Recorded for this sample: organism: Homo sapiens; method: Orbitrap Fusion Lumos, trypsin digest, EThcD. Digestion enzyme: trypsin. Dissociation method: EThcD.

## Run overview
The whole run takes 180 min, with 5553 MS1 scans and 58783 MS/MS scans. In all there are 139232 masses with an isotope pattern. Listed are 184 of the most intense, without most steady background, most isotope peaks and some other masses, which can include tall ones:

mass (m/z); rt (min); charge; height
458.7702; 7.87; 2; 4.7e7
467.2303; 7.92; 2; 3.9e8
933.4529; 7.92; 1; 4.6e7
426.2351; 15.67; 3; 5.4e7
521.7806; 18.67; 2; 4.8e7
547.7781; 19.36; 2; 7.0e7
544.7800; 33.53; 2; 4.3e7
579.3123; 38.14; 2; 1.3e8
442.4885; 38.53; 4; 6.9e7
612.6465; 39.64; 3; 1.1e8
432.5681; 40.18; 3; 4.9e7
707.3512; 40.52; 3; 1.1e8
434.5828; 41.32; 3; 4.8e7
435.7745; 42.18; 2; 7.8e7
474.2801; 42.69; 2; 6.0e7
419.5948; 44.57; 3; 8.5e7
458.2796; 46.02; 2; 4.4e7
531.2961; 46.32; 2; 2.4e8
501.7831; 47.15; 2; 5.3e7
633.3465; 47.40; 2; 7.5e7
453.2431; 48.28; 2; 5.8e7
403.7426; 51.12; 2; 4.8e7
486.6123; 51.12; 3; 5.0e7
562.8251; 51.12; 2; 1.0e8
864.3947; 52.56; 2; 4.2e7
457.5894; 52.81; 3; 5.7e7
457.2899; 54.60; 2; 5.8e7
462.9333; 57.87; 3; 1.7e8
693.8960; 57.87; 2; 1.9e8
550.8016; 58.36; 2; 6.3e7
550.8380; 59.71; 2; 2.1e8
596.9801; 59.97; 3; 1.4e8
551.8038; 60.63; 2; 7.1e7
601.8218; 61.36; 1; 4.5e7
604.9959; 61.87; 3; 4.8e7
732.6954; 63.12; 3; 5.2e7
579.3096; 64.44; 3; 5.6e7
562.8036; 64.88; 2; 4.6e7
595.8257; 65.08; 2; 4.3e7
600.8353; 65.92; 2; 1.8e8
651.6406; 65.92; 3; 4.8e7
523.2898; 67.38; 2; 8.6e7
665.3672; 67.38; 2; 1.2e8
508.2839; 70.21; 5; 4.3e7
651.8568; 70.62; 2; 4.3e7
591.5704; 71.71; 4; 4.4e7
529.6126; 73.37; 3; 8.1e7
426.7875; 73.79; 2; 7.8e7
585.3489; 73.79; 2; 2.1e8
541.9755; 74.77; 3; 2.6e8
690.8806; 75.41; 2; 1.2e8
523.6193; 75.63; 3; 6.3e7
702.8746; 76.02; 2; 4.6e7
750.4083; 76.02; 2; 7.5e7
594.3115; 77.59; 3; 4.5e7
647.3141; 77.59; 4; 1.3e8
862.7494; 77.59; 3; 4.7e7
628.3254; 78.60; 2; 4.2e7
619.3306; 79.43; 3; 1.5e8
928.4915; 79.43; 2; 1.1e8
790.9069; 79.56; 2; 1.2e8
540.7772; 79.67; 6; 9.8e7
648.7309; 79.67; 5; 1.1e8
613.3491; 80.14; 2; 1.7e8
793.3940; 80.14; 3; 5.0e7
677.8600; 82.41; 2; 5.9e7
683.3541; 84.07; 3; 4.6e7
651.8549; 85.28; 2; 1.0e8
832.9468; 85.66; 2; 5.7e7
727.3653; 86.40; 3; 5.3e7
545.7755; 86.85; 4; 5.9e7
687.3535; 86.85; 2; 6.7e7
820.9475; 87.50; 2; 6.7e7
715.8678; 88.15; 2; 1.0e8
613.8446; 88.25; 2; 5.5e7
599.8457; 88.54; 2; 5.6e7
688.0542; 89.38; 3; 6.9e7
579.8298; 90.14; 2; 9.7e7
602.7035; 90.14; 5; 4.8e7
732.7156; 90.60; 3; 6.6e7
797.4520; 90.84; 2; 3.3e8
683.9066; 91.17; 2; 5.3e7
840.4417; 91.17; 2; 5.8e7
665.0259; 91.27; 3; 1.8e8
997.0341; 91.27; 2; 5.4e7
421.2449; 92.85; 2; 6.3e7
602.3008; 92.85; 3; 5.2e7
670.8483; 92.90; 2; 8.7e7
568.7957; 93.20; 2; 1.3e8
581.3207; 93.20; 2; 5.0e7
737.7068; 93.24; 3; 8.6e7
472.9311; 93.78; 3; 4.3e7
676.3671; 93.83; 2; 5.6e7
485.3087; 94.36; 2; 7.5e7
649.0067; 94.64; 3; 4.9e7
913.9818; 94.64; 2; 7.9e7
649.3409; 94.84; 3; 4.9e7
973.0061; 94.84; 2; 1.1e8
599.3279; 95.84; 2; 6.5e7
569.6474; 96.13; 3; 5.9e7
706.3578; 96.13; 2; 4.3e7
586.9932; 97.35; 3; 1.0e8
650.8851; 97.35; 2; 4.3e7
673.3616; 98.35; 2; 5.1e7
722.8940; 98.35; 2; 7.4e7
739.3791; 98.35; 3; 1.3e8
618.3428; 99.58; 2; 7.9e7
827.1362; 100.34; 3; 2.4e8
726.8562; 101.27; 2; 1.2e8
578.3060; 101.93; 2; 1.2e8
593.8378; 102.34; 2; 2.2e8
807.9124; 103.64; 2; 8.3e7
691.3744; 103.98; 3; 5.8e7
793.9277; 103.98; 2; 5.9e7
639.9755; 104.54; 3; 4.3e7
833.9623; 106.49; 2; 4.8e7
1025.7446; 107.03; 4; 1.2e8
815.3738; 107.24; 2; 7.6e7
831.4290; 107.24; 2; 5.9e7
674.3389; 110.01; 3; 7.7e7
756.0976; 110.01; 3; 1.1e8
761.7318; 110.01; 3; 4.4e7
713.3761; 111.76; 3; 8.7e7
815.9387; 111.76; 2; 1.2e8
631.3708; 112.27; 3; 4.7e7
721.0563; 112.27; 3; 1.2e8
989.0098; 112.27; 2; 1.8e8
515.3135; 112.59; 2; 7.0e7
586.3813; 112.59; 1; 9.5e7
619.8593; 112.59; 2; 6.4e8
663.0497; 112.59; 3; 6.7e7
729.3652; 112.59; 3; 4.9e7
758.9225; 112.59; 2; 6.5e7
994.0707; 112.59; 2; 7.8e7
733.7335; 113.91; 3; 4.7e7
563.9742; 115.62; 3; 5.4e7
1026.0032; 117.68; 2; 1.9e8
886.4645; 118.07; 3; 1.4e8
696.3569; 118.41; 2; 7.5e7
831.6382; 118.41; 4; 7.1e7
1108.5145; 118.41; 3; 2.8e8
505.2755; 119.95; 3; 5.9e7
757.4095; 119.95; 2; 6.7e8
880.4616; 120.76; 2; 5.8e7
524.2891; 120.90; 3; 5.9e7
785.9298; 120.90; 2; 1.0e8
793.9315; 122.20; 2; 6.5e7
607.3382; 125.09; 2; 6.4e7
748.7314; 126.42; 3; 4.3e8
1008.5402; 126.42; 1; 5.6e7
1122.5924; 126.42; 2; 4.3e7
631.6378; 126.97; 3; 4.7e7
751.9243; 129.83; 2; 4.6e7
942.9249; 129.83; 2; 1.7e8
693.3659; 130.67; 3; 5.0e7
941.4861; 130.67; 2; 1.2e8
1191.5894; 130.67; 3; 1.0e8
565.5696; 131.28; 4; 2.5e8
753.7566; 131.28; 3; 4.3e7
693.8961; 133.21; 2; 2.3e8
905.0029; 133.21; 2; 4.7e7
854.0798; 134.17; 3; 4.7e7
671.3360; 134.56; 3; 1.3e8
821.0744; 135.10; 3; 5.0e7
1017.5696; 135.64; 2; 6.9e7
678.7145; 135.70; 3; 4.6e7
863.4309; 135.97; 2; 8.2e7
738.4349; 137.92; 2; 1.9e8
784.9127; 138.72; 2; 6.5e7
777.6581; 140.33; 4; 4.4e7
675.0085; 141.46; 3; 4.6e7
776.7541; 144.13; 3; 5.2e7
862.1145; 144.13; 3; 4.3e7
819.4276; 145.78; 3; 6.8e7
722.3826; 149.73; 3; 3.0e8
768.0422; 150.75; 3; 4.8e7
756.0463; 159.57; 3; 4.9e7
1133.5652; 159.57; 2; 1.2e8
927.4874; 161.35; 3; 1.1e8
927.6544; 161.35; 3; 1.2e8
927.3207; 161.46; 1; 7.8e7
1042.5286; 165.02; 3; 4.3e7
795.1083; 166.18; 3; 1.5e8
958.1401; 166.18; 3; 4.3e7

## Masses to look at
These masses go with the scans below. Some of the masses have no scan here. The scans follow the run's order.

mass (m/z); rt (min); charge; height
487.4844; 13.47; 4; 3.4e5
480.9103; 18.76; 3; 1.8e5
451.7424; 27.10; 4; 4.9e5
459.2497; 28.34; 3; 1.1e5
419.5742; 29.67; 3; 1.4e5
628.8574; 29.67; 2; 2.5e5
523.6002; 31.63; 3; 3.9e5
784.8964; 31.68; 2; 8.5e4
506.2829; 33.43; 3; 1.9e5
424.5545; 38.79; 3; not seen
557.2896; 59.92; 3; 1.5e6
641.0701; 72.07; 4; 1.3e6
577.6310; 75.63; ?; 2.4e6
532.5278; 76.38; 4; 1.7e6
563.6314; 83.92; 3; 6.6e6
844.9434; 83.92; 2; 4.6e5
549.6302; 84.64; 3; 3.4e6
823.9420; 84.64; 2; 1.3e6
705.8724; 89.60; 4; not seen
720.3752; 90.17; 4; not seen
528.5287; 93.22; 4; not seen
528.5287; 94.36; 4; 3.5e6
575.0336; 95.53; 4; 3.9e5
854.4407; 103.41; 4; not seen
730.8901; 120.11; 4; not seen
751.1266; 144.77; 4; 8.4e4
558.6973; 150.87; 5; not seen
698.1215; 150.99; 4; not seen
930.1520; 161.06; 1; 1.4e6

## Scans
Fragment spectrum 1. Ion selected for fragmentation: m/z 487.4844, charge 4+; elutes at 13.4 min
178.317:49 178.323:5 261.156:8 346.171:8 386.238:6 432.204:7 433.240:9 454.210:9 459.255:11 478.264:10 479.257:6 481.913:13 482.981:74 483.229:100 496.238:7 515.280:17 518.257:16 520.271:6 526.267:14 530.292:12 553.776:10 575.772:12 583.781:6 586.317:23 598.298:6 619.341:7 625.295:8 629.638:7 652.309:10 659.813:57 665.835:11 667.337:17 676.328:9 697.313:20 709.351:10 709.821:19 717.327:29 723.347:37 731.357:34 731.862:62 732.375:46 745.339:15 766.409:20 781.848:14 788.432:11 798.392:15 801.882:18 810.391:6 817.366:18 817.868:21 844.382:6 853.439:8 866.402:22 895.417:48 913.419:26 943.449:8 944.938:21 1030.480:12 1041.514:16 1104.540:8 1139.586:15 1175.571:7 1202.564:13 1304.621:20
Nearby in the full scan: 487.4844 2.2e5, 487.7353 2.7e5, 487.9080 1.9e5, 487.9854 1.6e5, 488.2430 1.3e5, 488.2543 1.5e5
Assignments: 526.27 is y8²⁺, 583.78 is y9²⁺, 652.31 is y10²⁺, 386.24 is z3, 515.28 is z4, 454.21 is z7²⁺, 518.26 is z8²⁺, 575.77 is z9²⁺, 709.82 is z11²⁺, 745.34 is z12²⁺, 801.88 is z13²⁺, 866.40 is z14²⁺, 346.17 is c3, 459.26 is c4, 530.29 is c5, 798.39 is c7, 913.42 is c8, 1041.51 is c9, 659.81 is c11²⁺, 717.33 is c12²⁺, 781.85 is c13²⁺, 817.37 is c14²⁺, 895.42 is c15²⁺, 496.24 is b5-NH3, 482.98 is precursor-H2O⁴⁺, 483.23 is precursor-NH3⁴⁺, 817.87 is c14²⁺+i
Candidate sequences:
#1 QAEIAMHDKNYDEARR [low]
#2 QAELAMHDKNYDEARR [low]

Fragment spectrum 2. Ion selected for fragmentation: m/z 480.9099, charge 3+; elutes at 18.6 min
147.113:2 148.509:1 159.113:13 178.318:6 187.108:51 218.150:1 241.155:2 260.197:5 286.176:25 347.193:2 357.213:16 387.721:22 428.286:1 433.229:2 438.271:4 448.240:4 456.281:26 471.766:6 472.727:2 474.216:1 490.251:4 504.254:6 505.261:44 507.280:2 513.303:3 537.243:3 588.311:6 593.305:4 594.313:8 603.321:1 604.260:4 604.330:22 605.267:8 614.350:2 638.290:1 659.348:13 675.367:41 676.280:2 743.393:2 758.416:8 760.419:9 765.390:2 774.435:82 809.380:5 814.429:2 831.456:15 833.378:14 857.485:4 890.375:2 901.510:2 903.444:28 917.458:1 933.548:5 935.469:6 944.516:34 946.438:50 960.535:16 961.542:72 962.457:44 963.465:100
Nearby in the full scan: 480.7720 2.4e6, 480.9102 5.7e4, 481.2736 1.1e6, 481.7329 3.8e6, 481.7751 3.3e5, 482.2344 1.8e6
Assignments: -
Candidate sequences: unassigned
Some peaks fit a peptide that may have been co-isolated: SVVAVGTEAK, 2+, precursor 480.77. Ions: 147.11 is y1, 187.11 is b2, 218.15 is y2, 286.18 is b3, 347.19 is y3, 357.21 is b4, 448.24 is y4, 456.28 is b5, 505.26 is y5, 513.30 is b6, 604.33 is y6, 614.35 is b7, 675.37 is y7, 743.39 is b8, 774.44 is y8, 814.43 is b9

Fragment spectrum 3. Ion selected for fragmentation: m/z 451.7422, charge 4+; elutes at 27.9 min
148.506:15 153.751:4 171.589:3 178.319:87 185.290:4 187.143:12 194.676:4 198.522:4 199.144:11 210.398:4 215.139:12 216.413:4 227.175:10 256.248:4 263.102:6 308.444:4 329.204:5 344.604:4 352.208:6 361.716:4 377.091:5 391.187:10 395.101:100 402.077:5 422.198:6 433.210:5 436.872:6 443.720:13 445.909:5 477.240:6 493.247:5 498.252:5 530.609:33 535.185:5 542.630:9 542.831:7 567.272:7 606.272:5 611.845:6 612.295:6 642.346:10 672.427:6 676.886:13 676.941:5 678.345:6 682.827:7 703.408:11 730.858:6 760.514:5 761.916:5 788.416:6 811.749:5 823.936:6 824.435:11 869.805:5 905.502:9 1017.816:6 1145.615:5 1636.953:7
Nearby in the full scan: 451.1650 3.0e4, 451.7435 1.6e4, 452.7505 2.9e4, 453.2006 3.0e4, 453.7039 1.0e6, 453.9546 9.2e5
Assignments: -
Candidate sequences: no reliable match

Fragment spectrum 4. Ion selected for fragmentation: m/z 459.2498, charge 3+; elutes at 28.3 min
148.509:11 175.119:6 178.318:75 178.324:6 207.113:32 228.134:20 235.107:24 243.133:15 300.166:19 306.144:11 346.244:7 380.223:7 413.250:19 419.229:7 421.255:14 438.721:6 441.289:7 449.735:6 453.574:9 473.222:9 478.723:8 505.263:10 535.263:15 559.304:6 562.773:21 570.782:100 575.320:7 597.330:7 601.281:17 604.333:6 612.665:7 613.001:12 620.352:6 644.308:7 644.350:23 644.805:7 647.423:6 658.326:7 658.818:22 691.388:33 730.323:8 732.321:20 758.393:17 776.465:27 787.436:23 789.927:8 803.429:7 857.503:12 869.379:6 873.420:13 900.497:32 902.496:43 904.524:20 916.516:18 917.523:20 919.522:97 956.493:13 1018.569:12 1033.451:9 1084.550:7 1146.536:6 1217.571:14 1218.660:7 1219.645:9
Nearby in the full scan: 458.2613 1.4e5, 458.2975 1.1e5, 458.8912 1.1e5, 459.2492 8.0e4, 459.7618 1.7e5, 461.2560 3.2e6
Assignments: 175.12 is y1, 473.22 is z4, 601.28 is z5, 730.32 is z6, 956.49 is z8, 1084.55 is z9, 380.22 is b6²⁺, 421.26 is c3, 647.42 is c5, 776.47 is c6, 904.52 is c7, 1018.57 is c8, 453.57 is precursor-NH3³⁺
Candidate sequences:
#1 FKQLLEQNEAR [high]

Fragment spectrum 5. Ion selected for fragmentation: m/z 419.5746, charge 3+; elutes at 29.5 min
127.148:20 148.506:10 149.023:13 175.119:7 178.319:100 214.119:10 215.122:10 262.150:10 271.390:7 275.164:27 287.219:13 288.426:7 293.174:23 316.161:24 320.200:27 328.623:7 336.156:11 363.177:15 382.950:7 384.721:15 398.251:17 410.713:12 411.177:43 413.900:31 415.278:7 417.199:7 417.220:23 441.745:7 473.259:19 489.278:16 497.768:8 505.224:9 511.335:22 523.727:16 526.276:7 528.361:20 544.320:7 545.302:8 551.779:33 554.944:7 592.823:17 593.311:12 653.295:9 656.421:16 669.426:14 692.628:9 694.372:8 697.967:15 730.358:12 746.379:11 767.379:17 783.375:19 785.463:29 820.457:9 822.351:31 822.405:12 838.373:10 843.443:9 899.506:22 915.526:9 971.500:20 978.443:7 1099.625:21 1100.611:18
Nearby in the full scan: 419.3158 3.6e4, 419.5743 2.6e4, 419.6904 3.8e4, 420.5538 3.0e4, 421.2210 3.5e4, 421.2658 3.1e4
Assignments: 175.12 is y1, 262.15 is y2, 489.28 is y4, 746.38 is y6, 1100.61 is y9, 473.26 is z4, 730.36 is z6, 843.44 is z7, 971.50 is z8, 398.25 is b3, 511.34 is b4, 320.20 is b5²⁺, 384.72 is b6²⁺, 441.75 is b7²⁺, 287.22 is c2, 415.28 is c3, 528.36 is c4, 656.42 is c5, 785.46 is c6, 899.51 is c7, 1099.63 is c9, 413.90 is precursor-NH3³⁺
Candidate sequences:
#1 RLQIQENLSR [very high]

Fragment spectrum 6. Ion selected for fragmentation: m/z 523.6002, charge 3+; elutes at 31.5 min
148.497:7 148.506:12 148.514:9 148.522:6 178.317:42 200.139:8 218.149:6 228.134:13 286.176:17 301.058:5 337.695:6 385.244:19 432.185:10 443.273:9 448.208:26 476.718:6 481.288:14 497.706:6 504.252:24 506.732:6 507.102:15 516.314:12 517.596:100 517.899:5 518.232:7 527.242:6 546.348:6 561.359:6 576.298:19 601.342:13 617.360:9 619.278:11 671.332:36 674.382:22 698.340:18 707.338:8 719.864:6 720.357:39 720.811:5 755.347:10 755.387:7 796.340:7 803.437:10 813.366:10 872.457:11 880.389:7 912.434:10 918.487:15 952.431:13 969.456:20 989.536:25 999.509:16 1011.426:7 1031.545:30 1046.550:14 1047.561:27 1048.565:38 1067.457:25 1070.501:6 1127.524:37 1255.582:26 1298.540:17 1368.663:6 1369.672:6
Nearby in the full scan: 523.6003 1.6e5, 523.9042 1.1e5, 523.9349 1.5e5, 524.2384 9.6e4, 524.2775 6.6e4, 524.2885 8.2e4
Assignments: 218.15 is y2, 516.31 is y5, 617.36 is y6, 674.38 is y7, 337.70 is y7²⁺, 671.33 is y13²⁺, 443.27 is z4, 601.34 is z6, 872.46 is z9, 719.86 is z14²⁺, 228.13 is b2, 796.34 is b7, 448.21 is b8²⁺, 952.43 is b9, 476.72 is b9²⁺, 527.24 is b10²⁺, 481.29 is c4, 698.34 is c6, 813.37 is c7, 912.43 is c8, 969.46 is c9, 1070.50 is c10, 1127.52 is c11, 1255.58 is c12, 1368.66 is c13, 720.36 is c14²⁺, 518.23 is b10-H2O²⁺, 200.14 is a2, 517.60 is precursor-H2O³⁺, 1369.67 is c13+i
Candidate sequences:
#1 NIVHC[Carbamidomethyl]GDVGTGQIAK [very high]

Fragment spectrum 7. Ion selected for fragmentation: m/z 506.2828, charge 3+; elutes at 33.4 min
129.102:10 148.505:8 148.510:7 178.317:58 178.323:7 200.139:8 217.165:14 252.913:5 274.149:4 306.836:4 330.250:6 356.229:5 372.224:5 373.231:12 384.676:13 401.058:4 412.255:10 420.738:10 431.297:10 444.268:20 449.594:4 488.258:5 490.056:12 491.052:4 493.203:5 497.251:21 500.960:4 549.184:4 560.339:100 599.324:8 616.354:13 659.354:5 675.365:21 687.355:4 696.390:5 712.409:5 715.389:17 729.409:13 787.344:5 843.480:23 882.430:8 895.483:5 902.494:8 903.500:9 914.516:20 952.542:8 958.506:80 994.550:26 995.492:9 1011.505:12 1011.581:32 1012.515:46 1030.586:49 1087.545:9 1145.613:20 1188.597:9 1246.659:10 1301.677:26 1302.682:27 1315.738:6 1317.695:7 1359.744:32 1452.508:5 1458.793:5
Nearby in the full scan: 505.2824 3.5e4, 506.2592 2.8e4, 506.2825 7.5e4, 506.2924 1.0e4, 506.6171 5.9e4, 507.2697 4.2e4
Assignments: 1317.70 is y11, 659.35 is y11²⁺, 373.23 is z3, 488.26 is z4, 616.35 is z5, 843.48 is z7, 958.51 is z8, 1087.55 is z9, 1188.60 is z10, 1301.68 is z11, 715.39 is z12²⁺, 200.14 is b2, 217.17 is c2, 330.25 is c3, 431.30 is c4, 560.34 is c5, 675.37 is c6, 902.49 is c8, 1030.59 is c9, 1145.61 is c10, 1246.66 is c11, 1359.74 is c12, 372.22 is y3-NH3, 1302.68 is z11+H, 356.23 is int NIK, 903.50 is c8+i
Candidate sequences:
#1 AKLTEDNIKDTLR [very high]

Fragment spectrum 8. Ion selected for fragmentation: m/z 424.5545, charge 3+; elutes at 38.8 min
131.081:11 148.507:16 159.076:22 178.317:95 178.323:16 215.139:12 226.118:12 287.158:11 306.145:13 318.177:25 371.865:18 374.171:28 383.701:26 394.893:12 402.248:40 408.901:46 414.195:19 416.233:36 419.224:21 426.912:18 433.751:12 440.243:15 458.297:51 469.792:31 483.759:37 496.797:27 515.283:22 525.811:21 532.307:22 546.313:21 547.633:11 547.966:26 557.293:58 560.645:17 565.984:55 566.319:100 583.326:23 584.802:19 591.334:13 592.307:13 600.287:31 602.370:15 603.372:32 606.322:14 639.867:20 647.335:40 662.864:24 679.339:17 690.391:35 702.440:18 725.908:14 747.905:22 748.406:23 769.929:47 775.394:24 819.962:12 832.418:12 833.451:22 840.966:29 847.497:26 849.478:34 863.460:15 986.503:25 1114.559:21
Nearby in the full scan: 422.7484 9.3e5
Assignments: 383.70 is y8²⁺, 483.76 is y10²⁺, 557.29 is y11²⁺, 371.87 is y11³⁺, 287.16 is z3, 592.31 is z6, 679.34 is z7, 863.46 is z9, 584.80 is z12²⁺, 159.08 is b2, 306.15 is b3, 832.42 is b9, 986.50 is c10, 1114.56 is c12, 131.08 is a2
Candidate sequences:
#1 SAFSLASAPHAGR [very high]

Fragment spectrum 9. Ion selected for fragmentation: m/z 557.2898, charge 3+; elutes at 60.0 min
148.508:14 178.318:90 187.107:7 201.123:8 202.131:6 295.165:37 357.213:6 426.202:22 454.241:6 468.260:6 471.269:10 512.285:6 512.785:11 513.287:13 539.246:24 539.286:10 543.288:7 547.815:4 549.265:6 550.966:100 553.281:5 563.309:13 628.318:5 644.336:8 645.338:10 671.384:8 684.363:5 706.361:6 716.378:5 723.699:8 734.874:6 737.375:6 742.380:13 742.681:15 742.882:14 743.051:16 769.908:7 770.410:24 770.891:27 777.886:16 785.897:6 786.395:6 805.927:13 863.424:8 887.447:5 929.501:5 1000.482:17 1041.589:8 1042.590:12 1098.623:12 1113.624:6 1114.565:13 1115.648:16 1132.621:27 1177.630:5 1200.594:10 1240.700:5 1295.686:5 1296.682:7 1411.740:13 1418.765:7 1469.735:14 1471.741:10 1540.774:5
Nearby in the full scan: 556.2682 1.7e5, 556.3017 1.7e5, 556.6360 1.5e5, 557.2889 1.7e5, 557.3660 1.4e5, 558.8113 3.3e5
Assignments: 742.38 is y14²⁺, 785.90 is y15²⁺, 202.13 is z2, 471.27 is z5, 671.38 is z7, 1132.62 is z11, 1295.69 is z12, 777.89 is z15²⁺, 187.11 is b2, 539.25 is c5, 863.42 is c8, 1000.48 is c9, 1200.59 is c11, 1469.74 is c14, 1540.77 is c15, 770.89 is c15²⁺, 201.12 is y2-NH3, 742.88 is y14²⁺+i, 786.40 is y15²⁺+i, 1296.68 is z12+i
Candidate sequences:
#1 VSGDYNPIHLSAPTAK [very high]

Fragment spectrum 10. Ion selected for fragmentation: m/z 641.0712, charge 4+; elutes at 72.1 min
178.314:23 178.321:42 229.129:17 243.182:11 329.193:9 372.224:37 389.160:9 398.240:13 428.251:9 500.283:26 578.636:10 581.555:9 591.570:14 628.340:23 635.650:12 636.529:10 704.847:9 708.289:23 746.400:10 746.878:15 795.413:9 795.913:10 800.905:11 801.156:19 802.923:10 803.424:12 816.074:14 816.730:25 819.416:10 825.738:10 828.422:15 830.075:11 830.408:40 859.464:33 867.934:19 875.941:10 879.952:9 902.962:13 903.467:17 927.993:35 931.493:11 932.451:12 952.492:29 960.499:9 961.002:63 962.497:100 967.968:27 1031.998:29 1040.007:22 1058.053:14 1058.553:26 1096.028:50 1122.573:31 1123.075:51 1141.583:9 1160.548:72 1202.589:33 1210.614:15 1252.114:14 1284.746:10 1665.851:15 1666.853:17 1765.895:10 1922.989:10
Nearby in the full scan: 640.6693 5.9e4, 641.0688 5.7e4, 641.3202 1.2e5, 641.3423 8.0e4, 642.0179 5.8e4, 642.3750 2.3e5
Assignments: 875.94 is y14²⁺, 1040.01 is y17²⁺, 708.29 is z5, 867.93 is z14²⁺, 932.45 is z15²⁺, 967.97 is z16²⁺, 1032.00 is z17²⁺, 1096.03 is z18²⁺, 1160.55 is z19²⁺, 243.18 is c2, 372.22 is c3, 500.28 is c4, 628.34 is c5, 828.42 is c7, 1141.58 is c10, 802.92 is c14²⁺, 859.46 is c15²⁺, 927.99 is c16²⁺, 1058.05 is c18²⁺, 1122.57 is c19²⁺, 1202.59 is c20²⁺, 803.42 is c14²⁺+i, 1058.55 is c18²⁺+i, 1123.08 is c19²⁺+i
Candidate sequences:
#1 KPEQQAELAEHVLNLHYPEC[Carbamidomethyl]R [very high]

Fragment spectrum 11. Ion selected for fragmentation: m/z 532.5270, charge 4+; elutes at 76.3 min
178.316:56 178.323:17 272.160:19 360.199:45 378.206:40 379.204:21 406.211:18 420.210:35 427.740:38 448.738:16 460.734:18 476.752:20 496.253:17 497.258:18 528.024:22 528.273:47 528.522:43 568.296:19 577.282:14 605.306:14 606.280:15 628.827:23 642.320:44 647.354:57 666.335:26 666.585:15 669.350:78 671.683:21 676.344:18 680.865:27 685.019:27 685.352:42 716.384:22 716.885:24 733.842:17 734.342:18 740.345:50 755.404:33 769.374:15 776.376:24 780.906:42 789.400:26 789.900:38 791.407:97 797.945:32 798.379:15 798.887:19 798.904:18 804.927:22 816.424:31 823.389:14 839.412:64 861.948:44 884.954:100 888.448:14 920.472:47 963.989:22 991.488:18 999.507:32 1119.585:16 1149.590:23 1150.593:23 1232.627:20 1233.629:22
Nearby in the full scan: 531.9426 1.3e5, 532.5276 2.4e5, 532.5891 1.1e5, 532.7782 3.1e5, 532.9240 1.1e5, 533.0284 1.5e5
Assignments: 360.20 is z4, 497.26 is z5, 568.30 is z6, 448.74 is z9²⁺, 669.35 is z13²⁺, 804.93 is z16²⁺, 861.95 is z17²⁺, 406.21 is c3, 791.41 is c7, 1232.63 is c11, 680.87 is c12²⁺, 716.38 is c13²⁺, 780.91 is c14²⁺, 816.42 is c15²⁺, 884.95 is c16²⁺, 920.47 is c17²⁺, 963.99 is c18²⁺, 999.51 is c19²⁺, 496.25 is y5-NH3, 798.90 is b15-H2O²⁺, 528.02 is precursor-H2O⁴⁺, 528.27 is precursor-NH3⁴⁺, 272.16 is int ALS, 528.52 is precursor-NH3⁴⁺+i, 716.89 is c13²⁺+i, 1233.63 is c11+i
Candidate sequences:
#1 QM[Oxidation]LNALSDVLNKAEAHASAK [very high]

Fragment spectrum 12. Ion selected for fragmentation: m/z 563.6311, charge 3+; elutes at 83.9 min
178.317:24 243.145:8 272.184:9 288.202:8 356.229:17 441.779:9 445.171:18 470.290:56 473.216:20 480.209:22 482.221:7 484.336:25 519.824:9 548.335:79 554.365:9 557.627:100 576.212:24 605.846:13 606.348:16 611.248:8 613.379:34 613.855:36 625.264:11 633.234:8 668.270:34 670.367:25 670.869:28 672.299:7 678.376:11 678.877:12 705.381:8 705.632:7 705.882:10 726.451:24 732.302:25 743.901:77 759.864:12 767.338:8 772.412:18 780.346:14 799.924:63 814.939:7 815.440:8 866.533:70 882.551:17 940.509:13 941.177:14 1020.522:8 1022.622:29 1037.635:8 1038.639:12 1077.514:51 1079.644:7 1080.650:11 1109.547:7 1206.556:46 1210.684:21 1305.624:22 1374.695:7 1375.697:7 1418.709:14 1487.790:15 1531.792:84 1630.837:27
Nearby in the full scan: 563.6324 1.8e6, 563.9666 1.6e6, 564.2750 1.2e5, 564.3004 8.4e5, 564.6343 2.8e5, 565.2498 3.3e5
Assignments: 288.20 is y2, 726.45 is y6, 882.55 is y7, 441.78 is y7²⁺, 470.29 is y8²⁺, 1038.64 is y9, 519.82 is y9²⁺, 548.34 is y10²⁺, 613.86 is y11²⁺, 678.38 is y12²⁺, 272.18 is z2, 484.34 is z4, 613.38 is z5, 866.53 is z7, 1022.62 is z9, 1079.64 is z10, 1210.68 is z11, 605.85 is z11²⁺, 670.37 is z12²⁺, 743.90 is z13²⁺, 772.41 is z14²⁺, 482.22 is b9²⁺, 480.21 is c4, 611.25 is c5, 668.27 is c6, 767.34 is c7, 1077.51 is c10, 1206.56 is c11, 1305.62 is c12, 1418.71 is c13, 1531.79 is c14, 1080.65 is z10+H, 445.17 is b4-H2O, 576.21 is b5-H2O, 633.23 is b6-H2O, 732.30 is b7-H2O, 473.22 is b9-H2O²⁺, 557.63 is precursor-H2O³⁺, 606.35 is z11²⁺+i, 670.87 is z12²⁺+i, 678.88 is y12²⁺+i
Candidate sequences:
#1 EGFEMGVGRPEVIIR [very high]

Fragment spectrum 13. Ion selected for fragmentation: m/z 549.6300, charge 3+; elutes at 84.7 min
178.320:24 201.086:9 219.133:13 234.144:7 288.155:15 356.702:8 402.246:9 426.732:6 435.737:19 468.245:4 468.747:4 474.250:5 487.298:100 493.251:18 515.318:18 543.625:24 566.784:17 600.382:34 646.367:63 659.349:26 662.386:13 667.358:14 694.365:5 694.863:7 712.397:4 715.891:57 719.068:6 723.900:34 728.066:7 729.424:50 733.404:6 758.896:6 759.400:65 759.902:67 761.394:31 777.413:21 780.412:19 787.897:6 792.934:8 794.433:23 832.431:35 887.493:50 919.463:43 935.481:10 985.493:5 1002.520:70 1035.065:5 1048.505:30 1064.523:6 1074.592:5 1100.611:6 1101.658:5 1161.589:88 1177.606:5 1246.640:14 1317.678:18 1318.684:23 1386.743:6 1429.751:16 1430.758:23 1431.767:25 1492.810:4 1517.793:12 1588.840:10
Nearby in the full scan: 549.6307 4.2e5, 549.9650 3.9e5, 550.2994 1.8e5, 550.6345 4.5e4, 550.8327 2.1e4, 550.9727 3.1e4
Assignments: 234.14 is y2, 515.32 is y5, 662.39 is y6, 777.41 is y7, 935.48 is y9, 468.25 is y9²⁺, 1064.52 is y10, 1177.61 is y11, 667.36 is y12²⁺, 723.90 is y13²⁺, 402.25 is z4, 646.37 is z6, 761.39 is z7, 832.43 is z8, 919.46 is z9, 1048.51 is z10, 1161.59 is z11, 780.41 is z14²⁺, 201.09 is b2, 712.40 is b6, 356.70 is b6²⁺, 435.74 is b8²⁺, 985.49 is b9, 493.25 is b9²⁺, 566.78 is b10²⁺, 487.30 is c4, 600.38 is c5, 729.42 is c6, 887.49 is c8, 1002.52 is c9, 1246.64 is c11, 1317.68 is c12, 659.35 is c12²⁺, 1430.76 is c13, 715.89 is c13²⁺, 1517.79 is c14, 759.40 is c14²⁺, 219.13 is z2+H, 426.73 is b8-H2O²⁺, 1429.75 is c13-H, 543.63 is precursor-H2O³⁺, 468.75 is y9²⁺+i, 759.90 is c14²⁺+i, 1318.68 is c12+i, 1431.77 is c13+i
Candidate sequences:
#1 AELRLESADFPALSK [very high]

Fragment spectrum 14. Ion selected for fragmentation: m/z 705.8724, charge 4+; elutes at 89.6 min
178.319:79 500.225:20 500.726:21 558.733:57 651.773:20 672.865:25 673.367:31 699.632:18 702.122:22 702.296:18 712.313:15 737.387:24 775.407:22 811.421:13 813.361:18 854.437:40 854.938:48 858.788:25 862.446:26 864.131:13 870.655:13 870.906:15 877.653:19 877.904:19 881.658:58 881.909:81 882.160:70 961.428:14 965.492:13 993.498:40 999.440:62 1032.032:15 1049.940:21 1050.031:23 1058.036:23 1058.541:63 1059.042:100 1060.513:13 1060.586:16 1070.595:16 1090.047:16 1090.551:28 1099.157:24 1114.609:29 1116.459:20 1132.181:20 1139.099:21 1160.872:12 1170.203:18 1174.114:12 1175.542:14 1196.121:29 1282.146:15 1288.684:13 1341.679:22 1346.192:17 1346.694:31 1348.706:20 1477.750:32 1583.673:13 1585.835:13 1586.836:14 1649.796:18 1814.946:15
Assignments: 862.45 is y18²⁺, 864.13 is y26³⁺, 672.87 is z15²⁺, 737.39 is z16²⁺, 854.44 is z18²⁺, 1174.11 is z24²⁺, 858.79 is z26³⁺, 1114.61 is c10, 1348.71 is c12, 1477.75 is c13, 1196.12 is c24²⁺, 1282.15 is c26²⁺, 1346.19 is c27²⁺, 673.37 is z15²⁺+i, 854.94 is z18²⁺+i, 1346.69 is c27²⁺+i
Candidate sequences:
#1 TENIALTKPESFESGSGIGVSGLVDGKK [high]

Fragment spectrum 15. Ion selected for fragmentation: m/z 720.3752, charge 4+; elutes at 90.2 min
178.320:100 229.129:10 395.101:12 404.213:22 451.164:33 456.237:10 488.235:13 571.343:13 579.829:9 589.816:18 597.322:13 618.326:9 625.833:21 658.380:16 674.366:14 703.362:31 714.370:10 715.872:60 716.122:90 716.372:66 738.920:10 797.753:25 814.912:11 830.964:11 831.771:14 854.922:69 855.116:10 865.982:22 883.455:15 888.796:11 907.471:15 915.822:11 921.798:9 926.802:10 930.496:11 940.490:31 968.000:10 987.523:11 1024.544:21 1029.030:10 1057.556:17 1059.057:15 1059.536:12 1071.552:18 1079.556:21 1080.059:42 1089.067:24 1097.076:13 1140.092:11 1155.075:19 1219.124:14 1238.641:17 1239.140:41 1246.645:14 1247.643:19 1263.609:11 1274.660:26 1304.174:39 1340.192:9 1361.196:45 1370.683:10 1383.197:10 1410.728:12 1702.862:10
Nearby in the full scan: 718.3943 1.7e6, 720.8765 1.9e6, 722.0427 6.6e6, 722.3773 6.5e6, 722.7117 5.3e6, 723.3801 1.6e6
Assignments: 597.32 is y11²⁺, 625.83 is y12²⁺, 738.92 is y14²⁺, 1097.08 is y20²⁺, 797.75 is y22³⁺, 1246.65 is y23²⁺, 855.12 is y24³⁺, 888.80 is y25³⁺, 571.34 is z5, 674.37 is z13²⁺, 830.96 is z16²⁺, 968.00 is z18²⁺, 1024.54 is z19²⁺, 1089.07 is z20²⁺, 1238.64 is z23²⁺, 883.46 is z25³⁺, 921.80 is z26³⁺, 488.24 is b5, 404.21 is c4, 703.36 is c7, 1059.54 is c10, 1702.86 is c16, 1155.08 is c22²⁺, 1219.12 is c23²⁺, 1247.64 is c24²⁺, 1304.17 is c25²⁺, 1361.20 is c26²⁺, 715.87 is precursor-H2O⁴⁺, 716.12 is precursor-NH3⁴⁺, 716.37 is precursor-NH3⁴⁺+i, 1239.14 is z23²⁺+i
Candidate sequences:
#1 VDTATPTELNC[Carbamidomethyl]TVIIGGPLSDHKGINR [very high]

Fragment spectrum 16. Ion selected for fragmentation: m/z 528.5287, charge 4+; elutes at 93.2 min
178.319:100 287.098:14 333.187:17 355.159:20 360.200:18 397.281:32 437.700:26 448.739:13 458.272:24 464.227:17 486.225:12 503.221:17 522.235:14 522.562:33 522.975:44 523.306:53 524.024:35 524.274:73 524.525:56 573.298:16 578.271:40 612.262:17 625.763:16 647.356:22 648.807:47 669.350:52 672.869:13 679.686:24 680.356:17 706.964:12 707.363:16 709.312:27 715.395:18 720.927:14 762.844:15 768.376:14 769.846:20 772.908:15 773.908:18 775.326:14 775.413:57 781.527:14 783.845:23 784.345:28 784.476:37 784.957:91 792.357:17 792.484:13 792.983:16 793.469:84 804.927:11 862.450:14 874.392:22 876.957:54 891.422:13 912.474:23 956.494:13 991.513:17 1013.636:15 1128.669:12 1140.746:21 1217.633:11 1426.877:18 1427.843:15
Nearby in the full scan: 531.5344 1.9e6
Relative to scan 11, this peptide measures about 15.99 Da lighter. Shared peaks include that scan's z4, z9²⁺, z13²⁺ and z16²⁺. Moved by the same mass, divided by the ion's charge: that scan's c7 to 775.41, c12²⁺ to 672.87, c14²⁺ to 772.91, c16²⁺ to 876.96, c19²⁺ to 991.51.
Assignments: 360.20 is z4, 768.38 is z8, 448.74 is z9²⁺, 669.35 is z13²⁺, 804.93 is z16²⁺, 775.41 is c7, 672.87 is c12²⁺, 772.91 is c14²⁺, 876.96 is c16²⁺, 991.51 is c19²⁺, 524.02 is precursor-H2O⁴⁺, 524.27 is precursor-NH3⁴⁺, 524.53 is precursor-NH3⁴⁺+i
Candidate sequences:
#1 QMLNALSDVLNKAEAHASAK [high]

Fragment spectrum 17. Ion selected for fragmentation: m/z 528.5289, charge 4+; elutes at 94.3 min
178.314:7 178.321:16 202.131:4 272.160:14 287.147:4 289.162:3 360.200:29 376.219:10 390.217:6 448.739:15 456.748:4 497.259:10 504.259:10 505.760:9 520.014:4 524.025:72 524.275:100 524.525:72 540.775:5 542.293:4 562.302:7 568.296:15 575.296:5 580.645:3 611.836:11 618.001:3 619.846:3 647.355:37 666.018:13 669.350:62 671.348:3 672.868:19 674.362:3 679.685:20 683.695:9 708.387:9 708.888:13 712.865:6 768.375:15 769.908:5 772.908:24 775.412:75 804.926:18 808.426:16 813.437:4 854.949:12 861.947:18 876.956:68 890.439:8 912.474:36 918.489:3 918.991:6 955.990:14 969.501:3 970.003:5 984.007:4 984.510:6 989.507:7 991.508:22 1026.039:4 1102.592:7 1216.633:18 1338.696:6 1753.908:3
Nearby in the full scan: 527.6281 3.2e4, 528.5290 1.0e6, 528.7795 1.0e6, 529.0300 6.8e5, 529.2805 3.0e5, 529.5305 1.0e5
Same precursor as scan 16. Shared peaks include that scan's c14²⁺, c16²⁺, c19²⁺, z4, z8, z9²⁺, z13²⁺ and z16²⁺.
Assignments: 376.22 is y4, 456.75 is y9²⁺, 619.85 is y12²⁺, 542.29 is y16³⁺, 618.00 is y18³⁺, 202.13 is z2, 289.16 is z3, 360.20 is z4, 497.26 is z5, 568.30 is z6, 768.38 is z8, 448.74 is z9²⁺, 505.76 is z10²⁺, 562.30 is z11²⁺, 611.84 is z12²⁺, 669.35 is z13²⁺, 712.87 is z14²⁺, 804.93 is z16²⁺, 861.95 is z17²⁺, 918.49 is z18²⁺, 984.01 is z19²⁺, 671.35 is b6, 390.22 is c3, 504.26 is c4, 575.30 is c5, 775.41 is c7, 890.44 is c8, 989.51 is c9, 1102.59 is c10, 1216.63 is c11, 672.87 is c12²⁺, 708.39 is c13²⁺, 772.91 is c14²⁺, 808.43 is c15²⁺, 876.96 is c16²⁺, 955.99 is c18²⁺, 991.51 is c19²⁺, 1338.70 is z13+H, 524.03 is precursor-H2O⁴⁺, 524.28 is precursor-NH3⁴⁺, 272.16 is int ALS, 524.53 is precursor-NH3⁴⁺+i, 708.89 is c13²⁺+i, 918.99 is z18²⁺+i, 984.51 is z19²⁺+i
Candidate sequences:
#1 QMLNALSDVLNKAEAHASAK [very high]

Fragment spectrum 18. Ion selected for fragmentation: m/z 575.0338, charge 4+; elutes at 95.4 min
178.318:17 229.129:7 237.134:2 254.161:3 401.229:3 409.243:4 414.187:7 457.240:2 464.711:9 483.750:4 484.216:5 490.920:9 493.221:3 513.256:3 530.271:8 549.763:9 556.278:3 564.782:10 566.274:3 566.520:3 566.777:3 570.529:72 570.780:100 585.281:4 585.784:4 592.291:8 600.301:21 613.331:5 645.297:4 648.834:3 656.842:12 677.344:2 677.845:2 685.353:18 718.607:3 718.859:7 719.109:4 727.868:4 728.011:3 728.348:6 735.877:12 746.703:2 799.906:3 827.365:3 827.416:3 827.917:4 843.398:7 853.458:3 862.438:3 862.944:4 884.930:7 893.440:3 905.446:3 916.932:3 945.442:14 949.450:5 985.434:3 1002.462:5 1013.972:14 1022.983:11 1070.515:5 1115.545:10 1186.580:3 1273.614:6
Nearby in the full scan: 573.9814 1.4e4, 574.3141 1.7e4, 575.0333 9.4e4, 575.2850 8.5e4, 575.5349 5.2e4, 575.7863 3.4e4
Assignments: 564.78 is y9²⁺, 600.30 is y10²⁺, 656.84 is y11²⁺, 685.35 is y12²⁺, 457.24 is y12³⁺, 735.88 is y13²⁺, 490.92 is y13³⁺, 799.91 is y14²⁺, 409.24 is z3, 613.33 is z5, 592.29 is z10²⁺, 648.83 is z11²⁺, 677.34 is z12²⁺, 727.87 is z13²⁺, 827.42 is z15²⁺, 884.93 is z16²⁺, 949.45 is z17²⁺, 1022.98 is z18²⁺, 728.01 is z19³⁺, 237.13 is b2, 827.37 is b7, 414.19 is b7²⁺, 464.71 is b8²⁺, 985.43 is b9, 493.22 is b9²⁺, 549.76 is b10²⁺, 585.28 is b11²⁺, 254.16 is c2, 401.23 is c3, 530.27 is c4, 645.30 is c5, 945.44 is c8, 1002.46 is c9, 1115.55 is c10, 1186.58 is c11, 1273.61 is c12, 843.40 is c15²⁺, 916.93 is c16²⁺, 1013.97 is c18²⁺, 1070.52 is c19²⁺, 484.22 is b9-H2O²⁺, 570.53 is precursor-H2O⁴⁺, 570.78 is precursor-NH3⁴⁺, 585.78 is b11²⁺+i, 677.85 is z12²⁺+i, 728.35 is z19³⁺+i, 827.92 is z15²⁺+i
Candidate sequences:
#1 VHFEDAQTGIASEPWFGHLR [very high]

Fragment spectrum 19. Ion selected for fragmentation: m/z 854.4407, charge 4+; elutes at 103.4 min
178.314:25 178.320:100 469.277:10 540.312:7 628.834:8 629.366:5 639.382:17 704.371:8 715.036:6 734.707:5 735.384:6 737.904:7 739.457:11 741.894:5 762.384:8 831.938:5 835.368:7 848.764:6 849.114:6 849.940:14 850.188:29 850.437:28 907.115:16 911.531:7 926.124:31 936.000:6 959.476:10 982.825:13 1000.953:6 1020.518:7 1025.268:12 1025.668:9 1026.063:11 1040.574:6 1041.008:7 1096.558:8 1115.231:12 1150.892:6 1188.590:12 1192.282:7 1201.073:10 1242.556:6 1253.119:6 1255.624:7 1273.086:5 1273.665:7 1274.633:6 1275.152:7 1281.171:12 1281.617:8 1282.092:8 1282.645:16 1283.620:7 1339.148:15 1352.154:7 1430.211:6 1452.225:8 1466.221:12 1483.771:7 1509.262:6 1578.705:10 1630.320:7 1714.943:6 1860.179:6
Assignments: 907.12 is y23³⁺, 926.12 is y24³⁺, 982.83 is y26³⁺, 1020.52 is y27³⁺, 739.46 is z6, 1188.59 is z20²⁺, 1253.12 is z21²⁺, 1352.15 is z23²⁺, 1430.21 is z25²⁺, 469.28 is b5, 540.31 is b6, 639.38 is b7, 911.53 is c10, 1040.57 is c11, 1483.77 is c15, 1201.07 is c23²⁺, 1339.15 is c25²⁺, 849.94 is precursor-H2O⁴⁺, 850.19 is precursor-NH3⁴⁺, 850.44 is precursor-NH3⁴⁺+i
Candidate sequences:
#1 GGQIIAVGTPEQVSEM[Oxidation]PQSHTGYYLKPLLER [high]

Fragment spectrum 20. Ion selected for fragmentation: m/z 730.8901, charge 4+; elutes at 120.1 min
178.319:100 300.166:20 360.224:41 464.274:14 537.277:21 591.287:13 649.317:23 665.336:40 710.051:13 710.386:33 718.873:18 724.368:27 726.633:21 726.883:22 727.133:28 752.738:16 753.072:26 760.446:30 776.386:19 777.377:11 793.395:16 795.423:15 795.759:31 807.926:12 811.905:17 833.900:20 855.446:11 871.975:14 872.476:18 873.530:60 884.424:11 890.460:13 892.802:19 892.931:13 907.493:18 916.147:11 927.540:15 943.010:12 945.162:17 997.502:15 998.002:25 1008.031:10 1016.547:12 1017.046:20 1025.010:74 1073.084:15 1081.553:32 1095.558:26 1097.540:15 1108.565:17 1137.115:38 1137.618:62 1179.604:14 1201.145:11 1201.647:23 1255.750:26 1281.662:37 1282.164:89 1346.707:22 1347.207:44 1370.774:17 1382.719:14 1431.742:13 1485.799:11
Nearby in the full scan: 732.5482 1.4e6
Assignments: 537.28 is y4, 665.34 is y5, 793.40 is y6, 726.88 is y12²⁺, 997.50 is y17²⁺, 649.32 is z5, 777.38 is z6, 890.46 is z7, 1108.57 is z9, 1179.60 is z10, 718.87 is z12²⁺, 776.39 is z13²⁺, 833.90 is z14²⁺, 884.42 is z15²⁺, 1025.01 is z18²⁺, 1081.55 is z19²⁺, 1281.66 is z22²⁺, 945.16 is z25³⁺, 927.54 is b9, 464.27 is b9²⁺, 1008.03 is b19²⁺, 710.05 is b20³⁺, 752.74 is b21³⁺, 795.42 is b22³⁺, 916.15 is b25³⁺, 360.22 is c4, 760.45 is c7, 873.53 is c8, 1255.75 is c12, 1370.77 is c13, 1485.80 is c14, 807.93 is c15²⁺, 871.98 is c16²⁺, 907.49 is c17²⁺, 943.01 is c18²⁺, 1016.55 is c19²⁺, 1073.08 is c20²⁺, 1137.12 is c21²⁺, 1201.15 is c22²⁺, 1346.71 is c24²⁺, 726.63 is precursor-NH3⁴⁺, 753.07 is b21³⁺+i, 795.76 is b22³⁺+i, 872.48 is c16²⁺+i, 998.00 is y17²⁺+i, 1017.05 is c19²⁺+i, 1137.62 is c21²⁺+i, 1201.65 is c22²⁺+i, 1282.16 is z22²⁺+i, 1347.21 is c24²⁺+i
Candidate sequences:
#1 ASALRPFLAPLTDDEKAAFLQQYQAR [very high]

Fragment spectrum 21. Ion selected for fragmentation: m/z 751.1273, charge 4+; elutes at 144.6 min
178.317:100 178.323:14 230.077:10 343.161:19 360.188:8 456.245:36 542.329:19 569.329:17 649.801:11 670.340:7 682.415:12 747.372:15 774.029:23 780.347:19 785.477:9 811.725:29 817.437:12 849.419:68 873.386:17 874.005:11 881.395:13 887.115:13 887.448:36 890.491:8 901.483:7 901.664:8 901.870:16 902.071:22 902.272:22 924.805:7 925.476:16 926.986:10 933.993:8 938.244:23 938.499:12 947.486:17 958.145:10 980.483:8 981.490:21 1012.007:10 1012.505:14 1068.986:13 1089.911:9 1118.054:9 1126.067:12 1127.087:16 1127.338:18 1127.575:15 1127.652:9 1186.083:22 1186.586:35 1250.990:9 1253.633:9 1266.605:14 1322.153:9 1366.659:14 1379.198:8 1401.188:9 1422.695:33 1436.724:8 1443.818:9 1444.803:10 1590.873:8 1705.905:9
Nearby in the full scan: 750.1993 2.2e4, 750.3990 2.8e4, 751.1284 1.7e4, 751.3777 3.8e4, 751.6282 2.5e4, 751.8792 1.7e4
Assignments: 881.40 is y14²⁺, 774.03 is y20³⁺, 811.73 is y21³⁺, 849.42 is y22³⁺, 887.12 is y23³⁺, 924.81 is y24³⁺, 980.48 is z8, 780.35 is z13²⁺, 873.39 is z14²⁺, 1322.15 is z23²⁺, 230.08 is b2, 343.16 is b3, 456.25 is b4, 569.33 is b5, 682.42 is b6, 360.19 is c3, 1443.82 is c13, 1590.87 is c14, 1705.91 is c15, 947.49 is c17²⁺, 1012.01 is c18²⁺, 1186.08 is c21²⁺, 1422.70 is c25²⁺, 981.49 is z8+H, 890.49 is b9-NH3, 887.45 is y23³⁺+i, 1012.51 is c18²⁺+i, 1186.59 is c21²⁺+i
Candidate sequences:
#1 NDLLIIPAGVPHWFDMGENPHC[Carbamidomethyl]VTLR [very high]

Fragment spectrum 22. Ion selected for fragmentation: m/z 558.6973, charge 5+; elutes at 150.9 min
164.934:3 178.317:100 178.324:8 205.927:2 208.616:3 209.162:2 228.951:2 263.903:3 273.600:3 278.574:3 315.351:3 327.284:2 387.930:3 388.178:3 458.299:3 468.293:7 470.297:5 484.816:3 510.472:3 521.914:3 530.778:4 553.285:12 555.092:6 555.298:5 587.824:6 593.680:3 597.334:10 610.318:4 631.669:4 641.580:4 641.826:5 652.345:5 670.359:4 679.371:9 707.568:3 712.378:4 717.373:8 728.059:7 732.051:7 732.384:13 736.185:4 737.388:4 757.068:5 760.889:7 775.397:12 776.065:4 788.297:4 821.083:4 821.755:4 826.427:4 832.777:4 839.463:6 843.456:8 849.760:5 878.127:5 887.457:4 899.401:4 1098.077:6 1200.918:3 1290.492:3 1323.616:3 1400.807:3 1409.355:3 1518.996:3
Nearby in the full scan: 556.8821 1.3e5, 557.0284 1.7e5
Assignments: 530.78 is y10²⁺, 737.39 is y20³⁺, 610.32 is z6, 679.37 is z13²⁺, 843.46 is z16²⁺, 732.05 is z20³⁺, 849.76 is z23³⁺, 887.46 is z24³⁺, 468.29 is c4, 597.33 is c5, 839.46 is c7, 553.29 is c9²⁺, 717.37 is c12²⁺, 760.89 is c13²⁺, 878.13 is c24³⁺, 209.16 is b2-H2O, 555.09 is precursor-H2O⁵⁺, 732.38 is z20³⁺+i
Candidate sequences:
#1 IISHEEIEHQISSILTGLYSLGGHR [high]

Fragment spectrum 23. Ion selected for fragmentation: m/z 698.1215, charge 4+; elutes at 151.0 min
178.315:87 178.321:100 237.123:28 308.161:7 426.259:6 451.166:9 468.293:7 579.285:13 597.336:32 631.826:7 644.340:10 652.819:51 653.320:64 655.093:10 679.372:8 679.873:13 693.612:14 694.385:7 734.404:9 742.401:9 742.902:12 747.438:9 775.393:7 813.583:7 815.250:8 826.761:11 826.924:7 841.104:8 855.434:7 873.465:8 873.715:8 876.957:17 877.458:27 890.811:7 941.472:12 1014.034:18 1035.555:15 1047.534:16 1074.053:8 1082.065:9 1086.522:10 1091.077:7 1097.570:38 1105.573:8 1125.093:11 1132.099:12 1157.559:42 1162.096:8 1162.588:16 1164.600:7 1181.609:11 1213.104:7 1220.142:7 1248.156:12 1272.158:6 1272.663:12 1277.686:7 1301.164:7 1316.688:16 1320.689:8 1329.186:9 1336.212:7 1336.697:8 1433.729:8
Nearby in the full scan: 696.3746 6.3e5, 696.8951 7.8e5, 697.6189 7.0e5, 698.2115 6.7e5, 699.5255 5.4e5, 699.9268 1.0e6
Same neutral mass as scan 22, in a different charge state and at about the same time. The peaks in common include scan 22's c4, c5 and z13²⁺.
Assignments: 694.39 is y19³⁺, 679.37 is z13²⁺, 1097.57 is z20²⁺, 1162.10 is z21²⁺, 826.76 is b23³⁺, 468.29 is c4, 597.34 is c5, 1105.57 is c9, 1433.73 is c12, 1091.08 is c19²⁺, 1248.16 is c23²⁺, 1316.69 is c24²⁺, 1074.05 is b19-NH3²⁺, 693.61 is precursor-H2O⁴⁺, 679.87 is z13²⁺+i, 1162.59 is z21²⁺+i
Candidate sequences:
#1 IISHEEIEHQISSILTGLYSLGGHR [high]

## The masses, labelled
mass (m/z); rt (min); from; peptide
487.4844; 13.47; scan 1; QAEIAMHDKNYDEARR (I or L uncertain)
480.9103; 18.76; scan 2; no label
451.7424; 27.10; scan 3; no label
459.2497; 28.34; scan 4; FKQLLEQNEAR
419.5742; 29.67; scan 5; RLQIQENLSR
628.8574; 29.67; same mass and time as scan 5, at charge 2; RLQIQENLSR
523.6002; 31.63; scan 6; NIVHC[Carbamidomethyl]GDVGTGQIAK
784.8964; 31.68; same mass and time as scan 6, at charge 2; NIVHC[Carbamidomethyl]GDVGTGQIAK
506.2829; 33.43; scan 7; AKLTEDNIKDTLR
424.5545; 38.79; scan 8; SAFSLASAPHAGR
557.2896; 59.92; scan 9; VSGDYNPIHLSAPTAK
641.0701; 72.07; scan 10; KPEQQAELAEHVLNLHYPEC[Carbamidomethyl]R
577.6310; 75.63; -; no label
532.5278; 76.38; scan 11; QM[Oxidation]LNALSDVLNKAEAHASAK
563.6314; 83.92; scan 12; EGFEMGVGRPEVIIR
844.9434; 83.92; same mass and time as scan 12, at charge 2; EGFEMGVGRPEVIIR
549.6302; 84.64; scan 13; AELRLESADFPALSK
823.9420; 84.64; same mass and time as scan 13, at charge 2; AELRLESADFPALSK
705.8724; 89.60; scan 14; TENIALTKPESFESGSGIGVSGLVDGKK
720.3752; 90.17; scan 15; VDTATPTELNC[Carbamidomethyl]TVIIGGPLSDHKGINR
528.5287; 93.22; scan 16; QMLNALSDVLNKAEAHASAK
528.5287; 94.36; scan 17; QMLNALSDVLNKAEAHASAK
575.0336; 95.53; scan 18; VHFEDAQTGIASEPWFGHLR
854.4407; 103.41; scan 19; GGQIIAVGTPEQVSEM[Oxidation]PQSHTGYYLKPLLER
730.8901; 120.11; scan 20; ASALRPFLAPLTDDEKAAFLQQYQAR
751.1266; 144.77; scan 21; NDLLIIPAGVPHWFDMGENPHC[Carbamidomethyl]VTLR
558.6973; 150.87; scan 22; IISHEEIEHQISSILTGLYSLGGHR
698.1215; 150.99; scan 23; IISHEEIEHQISSILTGLYSLGGHR
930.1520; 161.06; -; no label